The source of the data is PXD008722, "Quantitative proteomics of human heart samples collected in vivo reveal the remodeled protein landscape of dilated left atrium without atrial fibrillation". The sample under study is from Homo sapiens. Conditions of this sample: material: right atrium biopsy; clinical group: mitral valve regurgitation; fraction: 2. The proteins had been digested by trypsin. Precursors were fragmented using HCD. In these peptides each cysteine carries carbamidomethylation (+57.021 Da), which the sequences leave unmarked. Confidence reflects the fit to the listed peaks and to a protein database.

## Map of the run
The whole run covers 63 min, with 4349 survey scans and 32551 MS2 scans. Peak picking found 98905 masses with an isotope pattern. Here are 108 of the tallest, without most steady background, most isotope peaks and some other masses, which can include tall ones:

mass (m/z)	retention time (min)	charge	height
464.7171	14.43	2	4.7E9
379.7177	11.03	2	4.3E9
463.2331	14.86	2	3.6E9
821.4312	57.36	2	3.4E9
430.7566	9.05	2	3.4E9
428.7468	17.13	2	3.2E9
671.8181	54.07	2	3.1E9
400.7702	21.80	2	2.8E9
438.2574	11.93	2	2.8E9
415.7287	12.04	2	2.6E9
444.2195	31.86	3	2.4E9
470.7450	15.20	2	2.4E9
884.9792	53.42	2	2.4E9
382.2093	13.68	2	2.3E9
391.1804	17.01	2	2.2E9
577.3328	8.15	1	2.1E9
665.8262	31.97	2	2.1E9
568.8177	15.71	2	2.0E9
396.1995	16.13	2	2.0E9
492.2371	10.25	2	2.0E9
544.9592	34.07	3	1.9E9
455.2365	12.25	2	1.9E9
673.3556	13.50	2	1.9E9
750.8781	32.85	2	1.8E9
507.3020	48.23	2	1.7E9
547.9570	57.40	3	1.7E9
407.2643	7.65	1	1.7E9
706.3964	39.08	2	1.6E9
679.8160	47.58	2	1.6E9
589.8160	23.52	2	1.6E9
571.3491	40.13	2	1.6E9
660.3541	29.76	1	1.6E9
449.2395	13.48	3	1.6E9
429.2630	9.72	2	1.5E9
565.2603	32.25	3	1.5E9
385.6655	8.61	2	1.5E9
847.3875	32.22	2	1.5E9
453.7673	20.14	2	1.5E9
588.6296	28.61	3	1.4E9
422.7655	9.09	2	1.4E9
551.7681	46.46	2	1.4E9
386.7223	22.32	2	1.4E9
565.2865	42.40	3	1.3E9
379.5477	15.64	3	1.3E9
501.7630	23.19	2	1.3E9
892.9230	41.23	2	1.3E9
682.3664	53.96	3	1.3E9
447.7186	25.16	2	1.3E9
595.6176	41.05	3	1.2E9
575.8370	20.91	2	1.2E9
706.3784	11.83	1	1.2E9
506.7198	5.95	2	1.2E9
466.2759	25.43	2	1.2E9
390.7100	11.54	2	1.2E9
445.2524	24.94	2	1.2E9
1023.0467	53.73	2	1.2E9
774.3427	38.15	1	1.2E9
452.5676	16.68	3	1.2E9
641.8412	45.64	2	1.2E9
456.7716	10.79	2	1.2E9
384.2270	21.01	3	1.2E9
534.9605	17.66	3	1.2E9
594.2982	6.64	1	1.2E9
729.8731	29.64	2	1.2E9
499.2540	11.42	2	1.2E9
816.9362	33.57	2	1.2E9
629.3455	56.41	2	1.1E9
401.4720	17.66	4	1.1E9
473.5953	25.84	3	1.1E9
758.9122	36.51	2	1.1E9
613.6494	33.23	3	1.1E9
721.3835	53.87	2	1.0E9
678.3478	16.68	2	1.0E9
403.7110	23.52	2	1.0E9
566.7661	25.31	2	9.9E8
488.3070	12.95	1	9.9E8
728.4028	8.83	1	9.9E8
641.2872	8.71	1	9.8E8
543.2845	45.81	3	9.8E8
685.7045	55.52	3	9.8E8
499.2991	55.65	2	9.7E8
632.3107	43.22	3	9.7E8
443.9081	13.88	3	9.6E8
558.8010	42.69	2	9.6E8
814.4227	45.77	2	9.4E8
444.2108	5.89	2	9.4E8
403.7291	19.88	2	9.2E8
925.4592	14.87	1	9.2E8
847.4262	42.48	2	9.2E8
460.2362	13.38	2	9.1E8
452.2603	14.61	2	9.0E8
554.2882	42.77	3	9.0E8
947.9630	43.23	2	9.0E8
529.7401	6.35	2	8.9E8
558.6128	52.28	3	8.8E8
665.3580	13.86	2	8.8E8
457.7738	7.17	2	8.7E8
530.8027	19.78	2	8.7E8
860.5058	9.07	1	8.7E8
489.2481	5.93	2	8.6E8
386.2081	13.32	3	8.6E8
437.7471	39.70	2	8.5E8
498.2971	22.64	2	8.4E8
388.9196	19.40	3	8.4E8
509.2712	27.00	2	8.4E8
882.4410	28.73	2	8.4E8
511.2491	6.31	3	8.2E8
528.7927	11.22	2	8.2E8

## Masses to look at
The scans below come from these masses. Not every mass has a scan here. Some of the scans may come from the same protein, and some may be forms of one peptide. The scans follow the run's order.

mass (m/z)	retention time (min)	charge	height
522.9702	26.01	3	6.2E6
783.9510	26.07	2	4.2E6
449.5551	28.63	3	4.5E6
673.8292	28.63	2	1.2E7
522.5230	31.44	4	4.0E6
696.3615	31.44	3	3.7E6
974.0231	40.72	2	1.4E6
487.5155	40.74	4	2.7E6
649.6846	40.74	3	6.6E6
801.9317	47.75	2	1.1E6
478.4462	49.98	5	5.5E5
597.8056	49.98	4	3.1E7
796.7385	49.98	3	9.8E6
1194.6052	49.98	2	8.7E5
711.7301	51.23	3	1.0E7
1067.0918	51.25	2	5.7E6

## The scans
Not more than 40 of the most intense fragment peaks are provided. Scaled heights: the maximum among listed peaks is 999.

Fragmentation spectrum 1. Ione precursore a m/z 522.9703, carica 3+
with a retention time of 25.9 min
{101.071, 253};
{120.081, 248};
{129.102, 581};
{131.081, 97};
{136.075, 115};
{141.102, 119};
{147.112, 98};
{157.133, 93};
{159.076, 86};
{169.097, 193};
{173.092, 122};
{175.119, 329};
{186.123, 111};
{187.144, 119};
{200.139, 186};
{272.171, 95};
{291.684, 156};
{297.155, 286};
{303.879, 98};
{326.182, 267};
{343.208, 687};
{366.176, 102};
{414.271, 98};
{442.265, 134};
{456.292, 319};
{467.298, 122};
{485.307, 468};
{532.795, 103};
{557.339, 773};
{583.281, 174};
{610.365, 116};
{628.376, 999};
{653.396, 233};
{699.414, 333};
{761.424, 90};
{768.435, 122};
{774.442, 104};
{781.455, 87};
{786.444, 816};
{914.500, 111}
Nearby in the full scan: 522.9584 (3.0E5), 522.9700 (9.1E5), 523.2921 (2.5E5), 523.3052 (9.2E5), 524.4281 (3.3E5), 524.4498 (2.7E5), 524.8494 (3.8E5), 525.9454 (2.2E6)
Marked peaks:
- y1, 175.119
- y3, 343.208
- y4, 456.292
- y5, 557.339
- y6, 628.376
- y7, 699.414
- y8, 786.444
- y9, 914.500
- b2, 200.139
- b5, 485.307
- b6++, 291.684
- b7, 653.396
- b8, 781.455
- y3-NH3, 326.182
- y6-H2O, 610.365
- y8-H2O, 768.435
- y11-H2O++, 532.795
- b5-H2O, 467.298
- internal SA-CO, 131.081
- internal PA-CO, 141.102
- internal SA, 159.076
- internal PA, 169.097
- internal TA, 173.092
- internal PAQ, 297.155
- internal KTAL, 414.271
- imm. Q, 101.071
Proposed sequence: AKTALPAQSAATLPAR, 98%

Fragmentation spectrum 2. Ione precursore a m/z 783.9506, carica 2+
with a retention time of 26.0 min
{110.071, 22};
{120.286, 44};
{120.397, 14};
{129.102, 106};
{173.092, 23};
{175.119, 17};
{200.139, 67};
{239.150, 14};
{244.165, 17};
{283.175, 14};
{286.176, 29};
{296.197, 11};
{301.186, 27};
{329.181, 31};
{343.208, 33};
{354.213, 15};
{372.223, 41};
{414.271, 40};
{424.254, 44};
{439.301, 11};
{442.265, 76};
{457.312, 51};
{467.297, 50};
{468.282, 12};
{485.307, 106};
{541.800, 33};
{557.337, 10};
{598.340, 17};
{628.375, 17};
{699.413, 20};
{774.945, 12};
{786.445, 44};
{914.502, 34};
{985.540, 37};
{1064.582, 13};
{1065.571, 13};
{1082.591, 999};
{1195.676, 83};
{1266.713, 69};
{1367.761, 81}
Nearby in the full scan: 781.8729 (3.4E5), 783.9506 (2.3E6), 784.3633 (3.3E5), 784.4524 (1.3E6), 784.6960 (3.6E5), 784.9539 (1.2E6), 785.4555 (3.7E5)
Same neutral mass as scan 1, in a different charge state and at about the same time. Shared peaks include that scan's b5, y1, y3, y5, y6, y7, y8 and y9.
Marked peaks:
- y1, 175.119
- y3, 343.208
- y5, 557.337
- y6, 628.375
- y7, 699.413
- y8, 786.445
- y9, 914.502
- y10, 985.540
- y11, 1082.591
- y11++, 541.800
- y12, 1195.676
- y12++, 598.340
- y13, 1266.713
- y14, 1367.761
- b2, 200.139
- b3, 301.186
- b4, 372.223
- b5, 485.307
- y11-H2O, 1064.582
- y11-NH3, 1065.571
- b3-H2O, 283.175
- b4-H2O, 354.213
- b5-H2O, 467.297
- b5-NH3, 468.282
- a5, 457.312
- precursor-H2O++, 774.945
- internal TA, 173.092
- internal TAL, 286.176
- internal KTAL, 414.271
Proposed sequence: AKTALPAQSAATLPAR, 99%

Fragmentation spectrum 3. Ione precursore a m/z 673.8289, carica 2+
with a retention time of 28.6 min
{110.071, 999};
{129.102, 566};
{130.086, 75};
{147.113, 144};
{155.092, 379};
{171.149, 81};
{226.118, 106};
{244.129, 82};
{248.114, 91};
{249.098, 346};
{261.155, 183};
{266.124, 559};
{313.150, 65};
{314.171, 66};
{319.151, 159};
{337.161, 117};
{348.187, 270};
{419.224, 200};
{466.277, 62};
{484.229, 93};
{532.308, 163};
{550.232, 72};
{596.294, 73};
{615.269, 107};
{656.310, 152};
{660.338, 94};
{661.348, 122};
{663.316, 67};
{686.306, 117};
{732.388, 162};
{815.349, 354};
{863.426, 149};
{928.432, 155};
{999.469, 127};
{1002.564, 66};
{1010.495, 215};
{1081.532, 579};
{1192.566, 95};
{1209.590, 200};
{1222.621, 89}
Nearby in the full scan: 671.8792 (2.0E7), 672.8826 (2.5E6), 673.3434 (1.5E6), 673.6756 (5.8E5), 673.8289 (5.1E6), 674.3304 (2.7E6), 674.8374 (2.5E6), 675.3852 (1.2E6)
Marked peaks:
- y1, 147.113
- y2, 261.155
- y3, 348.187
- y4, 419.224
- y5, 532.308
- y6, 661.348
- y7, 732.388
- y8, 863.426
- y9, 1010.495
- y10, 1081.532
- y11, 1209.590
- b2, 266.124
- b3, 337.161
- b4, 484.229
- b5, 615.269
- b6, 686.306
- b7, 815.349
- b8, 928.432
- b9, 999.469
- y1-H2O, 129.102
- y1-NH3, 130.086
- y2-NH3, 244.129
- y11-NH3, 1192.566
- y11-H2O++, 596.294
- b2-H2O, 248.114
- b2-NH3, 249.098
- b3-H2O, 319.151
- internal AEL, 314.171
- imm. H, 110.071
Proposed sequence: HQAFMAELASNK, 99%

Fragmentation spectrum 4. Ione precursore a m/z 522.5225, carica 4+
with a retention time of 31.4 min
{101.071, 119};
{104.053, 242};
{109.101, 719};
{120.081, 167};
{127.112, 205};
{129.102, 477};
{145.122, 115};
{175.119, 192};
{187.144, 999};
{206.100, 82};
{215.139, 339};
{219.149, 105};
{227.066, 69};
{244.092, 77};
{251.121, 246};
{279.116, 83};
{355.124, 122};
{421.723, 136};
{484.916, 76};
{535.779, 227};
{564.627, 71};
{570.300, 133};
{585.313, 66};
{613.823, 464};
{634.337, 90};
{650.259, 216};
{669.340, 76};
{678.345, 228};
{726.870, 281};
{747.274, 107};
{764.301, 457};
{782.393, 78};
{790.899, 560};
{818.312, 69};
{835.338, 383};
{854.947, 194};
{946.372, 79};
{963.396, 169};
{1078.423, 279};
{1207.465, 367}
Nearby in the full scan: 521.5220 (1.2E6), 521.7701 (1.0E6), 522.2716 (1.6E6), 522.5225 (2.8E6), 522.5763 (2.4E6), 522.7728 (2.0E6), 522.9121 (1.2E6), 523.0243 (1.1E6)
Marked peaks:
- y1, 175.119
- y6++, 421.723
- y8++, 535.779
- y9++, 585.313
- y10++, 613.823
- y11++, 678.345
- y12++, 726.870
- y12+++, 484.916
- y14++, 790.899
- y15++, 854.947
- y15+++, 570.300
- b2, 279.116
- b6, 634.337
- y11-H2O++, 669.340
- y14-NH3++, 782.393
- a2, 251.121
- imm. M, 104.053
- imm. F, 120.081
Proposed sequence: MFVKGAPEGVIDRCTHIR via the M+1 peak, 99%

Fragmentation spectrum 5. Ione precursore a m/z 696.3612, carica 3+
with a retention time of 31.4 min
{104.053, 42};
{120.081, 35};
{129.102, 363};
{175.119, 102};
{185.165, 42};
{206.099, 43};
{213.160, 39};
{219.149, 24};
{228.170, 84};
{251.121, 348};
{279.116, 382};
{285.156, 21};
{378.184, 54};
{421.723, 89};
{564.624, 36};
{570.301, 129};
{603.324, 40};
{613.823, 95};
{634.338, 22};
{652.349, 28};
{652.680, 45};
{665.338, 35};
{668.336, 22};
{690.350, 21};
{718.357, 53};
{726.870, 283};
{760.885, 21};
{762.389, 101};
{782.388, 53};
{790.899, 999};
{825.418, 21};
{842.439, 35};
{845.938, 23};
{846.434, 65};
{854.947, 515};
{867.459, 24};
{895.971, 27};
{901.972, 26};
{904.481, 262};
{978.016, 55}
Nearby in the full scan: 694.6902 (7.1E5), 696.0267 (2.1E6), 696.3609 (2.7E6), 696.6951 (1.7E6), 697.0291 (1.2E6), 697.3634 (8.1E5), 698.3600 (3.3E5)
Marked peaks:
- y1, 175.119
- y6, 842.439
- y6++, 421.723
- y10++, 613.823
- y12++, 726.870
- y13++, 762.389
- y14++, 790.899
- y15++, 854.947
- y15+++, 570.301
- y16++, 904.481
- y16+++, 603.324
- y17++, 978.016
- y17+++, 652.349
- b2, 279.116
- b3, 378.184
- b6, 634.338
- y6-NH3, 825.418
- y12-NH3++, 718.357
- y14-NH3++, 782.388
- y15-H2O++, 845.938
- y15-NH3++, 846.434
- y16-NH3++, 895.971
- a2, 251.121
- precursor-NH3+++, 690.350
- internal VI-CO, 185.165
- internal VI, 213.160
- internal VK, 228.170
- imm. M, 104.053
- imm. F, 120.081
- y17+++ M+1, 652.680
Proposed sequence: MFVKGAPEGVIDRCTHIR via the M+1 peak, 99%

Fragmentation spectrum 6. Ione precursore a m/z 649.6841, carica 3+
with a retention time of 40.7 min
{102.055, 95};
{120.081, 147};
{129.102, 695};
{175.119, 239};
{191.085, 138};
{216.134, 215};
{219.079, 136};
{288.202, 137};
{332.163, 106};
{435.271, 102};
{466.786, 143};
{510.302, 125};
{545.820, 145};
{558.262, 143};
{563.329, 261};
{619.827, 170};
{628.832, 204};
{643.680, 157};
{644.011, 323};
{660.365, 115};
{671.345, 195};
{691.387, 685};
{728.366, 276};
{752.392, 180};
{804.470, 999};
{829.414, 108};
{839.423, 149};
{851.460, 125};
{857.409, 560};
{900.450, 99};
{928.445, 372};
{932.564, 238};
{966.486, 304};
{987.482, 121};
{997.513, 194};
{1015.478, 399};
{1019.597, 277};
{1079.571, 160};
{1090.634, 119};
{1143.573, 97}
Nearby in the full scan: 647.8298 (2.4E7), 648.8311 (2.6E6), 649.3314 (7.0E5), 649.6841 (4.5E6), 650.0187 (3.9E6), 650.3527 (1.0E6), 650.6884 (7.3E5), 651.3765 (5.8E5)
Marked peaks:
- y1, 175.119
- y2, 288.202
- y3, 435.271
- y4, 563.329
- y5, 691.387
- y6, 804.470
- y7, 932.564
- y7++, 466.786
- y8, 1019.597
- y8++, 510.302
- y9, 1090.634
- y9++, 545.820
- b5, 558.262
- b6, 671.345
- b7, 728.366
- b8, 857.409
- b9, 928.445
- b10, 1015.478
- b11, 1143.573
- b12++, 628.832
- b12-H2O++, 619.827
- a8, 829.414
- a9, 900.450
- a10, 987.482
- precursor-H2O+++, 643.680
- precursor-NH3+++, 644.011
- internal SK, 216.134
- imm. E, 102.055
- imm. F, 120.081
Proposed sequence: NREASLGEASKLQQFLR, 99%

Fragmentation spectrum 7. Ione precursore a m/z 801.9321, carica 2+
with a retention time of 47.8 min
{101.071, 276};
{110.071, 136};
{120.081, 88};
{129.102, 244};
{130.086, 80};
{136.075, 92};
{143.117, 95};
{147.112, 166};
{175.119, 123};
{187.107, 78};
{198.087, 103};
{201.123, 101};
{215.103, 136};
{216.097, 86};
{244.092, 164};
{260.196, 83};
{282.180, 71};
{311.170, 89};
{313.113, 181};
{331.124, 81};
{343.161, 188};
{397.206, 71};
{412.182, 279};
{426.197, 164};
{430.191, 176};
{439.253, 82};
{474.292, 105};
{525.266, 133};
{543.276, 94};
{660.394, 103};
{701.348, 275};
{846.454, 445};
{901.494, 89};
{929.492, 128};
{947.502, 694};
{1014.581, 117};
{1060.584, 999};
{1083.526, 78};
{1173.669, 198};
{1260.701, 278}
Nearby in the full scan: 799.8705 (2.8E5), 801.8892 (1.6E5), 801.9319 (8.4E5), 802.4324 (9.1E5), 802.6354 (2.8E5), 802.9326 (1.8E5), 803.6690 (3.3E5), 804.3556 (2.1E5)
Marked peaks:
- y1, 147.112
- y2, 260.196
- y4, 474.292
- y6, 660.394
- y8, 846.454
- y9, 947.502
- y10, 1060.584
- y11, 1173.669
- y12, 1260.701
- b2, 215.103
- b3, 343.161
- b4, 430.191
- b5, 543.276
- y1-H2O, 129.102
- y1-NH3, 130.086
- y9-H2O, 929.492
- b4-H2O, 412.182
- b5-H2O, 525.266
- a2, 187.107
- internal QS-H2O, 198.087
- internal SI, 201.123
- internal QS, 216.097
- internal DQ, 244.092
- internal DQS-H2O, 313.113
- internal DQS, 331.124
- imm. Q, 101.071
Proposed sequence: VDQSILTGESVS[Formyl]VIK, 85%

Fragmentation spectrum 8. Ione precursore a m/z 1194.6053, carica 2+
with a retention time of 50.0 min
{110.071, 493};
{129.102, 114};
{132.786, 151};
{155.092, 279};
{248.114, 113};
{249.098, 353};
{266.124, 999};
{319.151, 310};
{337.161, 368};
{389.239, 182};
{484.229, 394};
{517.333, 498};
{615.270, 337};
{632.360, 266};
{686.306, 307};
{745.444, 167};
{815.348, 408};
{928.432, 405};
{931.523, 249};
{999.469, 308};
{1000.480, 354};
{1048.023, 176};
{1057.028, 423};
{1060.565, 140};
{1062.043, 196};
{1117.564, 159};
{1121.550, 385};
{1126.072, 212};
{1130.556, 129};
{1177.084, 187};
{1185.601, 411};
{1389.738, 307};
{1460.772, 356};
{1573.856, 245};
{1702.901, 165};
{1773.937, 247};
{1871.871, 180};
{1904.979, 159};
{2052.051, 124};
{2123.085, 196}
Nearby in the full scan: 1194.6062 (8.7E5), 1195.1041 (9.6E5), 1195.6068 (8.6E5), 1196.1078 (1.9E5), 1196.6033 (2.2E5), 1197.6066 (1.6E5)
Against scan 3, this peptide measures about 1041.55 Da heavier. The peaks in common include that scan's b2, b3, b4, b5, b6, b7, b8 and b9. Shifted by that mass: scan 3's y3 to 1389.738 (y11 here), y4 to 1460.772 (y12 here), y5 to 1573.856 (y13 here), y6 to 1702.901 (y14 here), y7 to 1773.937 (y15 here).
Marked peaks:
- y3, 389.239
- y4, 517.333
- y5, 632.360
- y6, 745.444
- y7, 931.523
- y8, 1060.565
- y11, 1389.738
- y12, 1460.772
- y13, 1573.856
- y14, 1702.901
- y15, 1773.937
- y16, 1904.979
- y17, 2052.051
- y18, 2123.085
- y18++, 1062.043
- y19++, 1126.072
- b2, 266.124
- b3, 337.161
- b4, 484.229
- b5, 615.270
- b6, 686.306
- b7, 815.348
- b8, 928.432
- b9, 999.469
- b16, 1871.871
- b17++, 1000.480
- b18++, 1057.028
- b19++, 1121.550
- y1-H2O, 129.102
- y19-NH3++, 1117.564
- b2-H2O, 248.114
- b2-NH3, 249.098
- b3-H2O, 319.151
- b18-H2O++, 1048.023
- precursor-H2O++, 1185.601
- imm. H, 110.071
Proposed sequence: HQAFMAELASNKEWLDKIEK, 99%

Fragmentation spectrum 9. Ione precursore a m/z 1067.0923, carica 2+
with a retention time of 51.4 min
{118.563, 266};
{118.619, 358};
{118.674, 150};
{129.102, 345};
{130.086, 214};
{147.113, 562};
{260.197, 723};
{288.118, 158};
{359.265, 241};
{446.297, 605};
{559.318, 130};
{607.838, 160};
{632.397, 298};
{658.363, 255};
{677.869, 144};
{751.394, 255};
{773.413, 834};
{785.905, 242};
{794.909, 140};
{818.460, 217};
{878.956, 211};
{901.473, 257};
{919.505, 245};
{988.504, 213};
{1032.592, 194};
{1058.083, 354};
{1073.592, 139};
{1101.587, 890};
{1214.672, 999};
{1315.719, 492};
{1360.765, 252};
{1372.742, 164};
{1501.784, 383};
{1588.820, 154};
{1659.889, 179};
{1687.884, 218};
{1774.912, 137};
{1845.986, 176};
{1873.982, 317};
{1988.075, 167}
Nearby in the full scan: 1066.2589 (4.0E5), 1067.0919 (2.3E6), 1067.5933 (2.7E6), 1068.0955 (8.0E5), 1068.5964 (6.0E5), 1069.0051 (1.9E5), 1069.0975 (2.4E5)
Marked peaks:
- y1, 147.113
- y2, 260.197
- y3, 359.265
- y4, 446.297
- y6, 632.397
- y8, 818.460
- y9, 919.505
- y10, 1032.592
- y13, 1360.765
- b5, 559.318
- b7, 773.413
- b8, 901.473
- b9, 988.504
- b10, 1101.587
- b11, 1214.672
- b11++, 607.838
- b12, 1315.719
- b12++, 658.363
- b13, 1372.742
- b14, 1501.784
- b14++, 751.394
- b15, 1588.820
- b15++, 794.909
- b16, 1687.884
- b17, 1774.912
- b18, 1873.982
- y1-H2O, 129.102
- y1-NH3, 130.086
- b13-H2O++, 677.869
- b15-H2O++, 785.905
- b17-H2O++, 878.956
- a10, 1073.592
- a16, 1659.889
- a18, 1845.986
- precursor-H2O++, 1058.083
- internal TGE, 288.118
Proposed sequence: STTLRVDQSILTGESVSVIK, 99%

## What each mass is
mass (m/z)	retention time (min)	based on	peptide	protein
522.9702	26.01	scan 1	AKTALPAQSAATLPAR	SPTBN1
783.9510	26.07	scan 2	AKTALPAQSAATLPAR	SPTBN1
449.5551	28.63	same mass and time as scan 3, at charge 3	HQAFMAELASNK	SPTBN1
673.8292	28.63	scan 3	HQAFMAELASNK	SPTBN1
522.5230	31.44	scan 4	MFVKGAPEGVIDRCTHIR via the M+1 peak	ATP2A2
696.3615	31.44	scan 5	MFVKGAPEGVIDRCTHIR via the M+1 peak	ATP2A2
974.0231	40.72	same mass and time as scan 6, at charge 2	NREASLGEASKLQQFLR	SPTBN1
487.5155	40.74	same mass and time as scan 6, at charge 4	NREASLGEASKLQQFLR	SPTBN1
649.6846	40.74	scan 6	NREASLGEASKLQQFLR	SPTBN1
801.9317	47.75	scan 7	VDQSILTGESVS[Formyl]VIK	ATP2A2 (or a close relative)
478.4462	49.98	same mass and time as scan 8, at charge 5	HQAFMAELASNKEWLDKIEK	SPTBN1
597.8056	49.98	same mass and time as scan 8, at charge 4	HQAFMAELASNKEWLDKIEK	SPTBN1
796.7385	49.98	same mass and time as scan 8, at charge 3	HQAFMAELASNKEWLDKIEK	SPTBN1
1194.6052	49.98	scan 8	HQAFMAELASNKEWLDKIEK	SPTBN1
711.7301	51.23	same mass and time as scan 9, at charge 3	STTLRVDQSILTGESVSVIK	ATP2A2 (or a close relative)
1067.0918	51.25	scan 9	STTLRVDQSILTGESVSVIK	ATP2A2 (or a close relative)

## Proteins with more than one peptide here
- Scans 1, 2, 3, 6 and 8: 4 peptides of Spectrin beta chain, non-erythrocytic 1 (SPTBN1, Q01082). These scans cover residues 1053-1069, 1316-1335 and 2176-2191 of its 2364 residues.
- Scans 4, 5, 7 and 9: 3 peptides of Sarcoplasmic/endoplasmic reticulum calcium ATPase 2 (ATP2A2, P16615). These scans cover residues 170-189 and 511-528 of its 1042 residues. 2 of the peptides could also come from a close relative.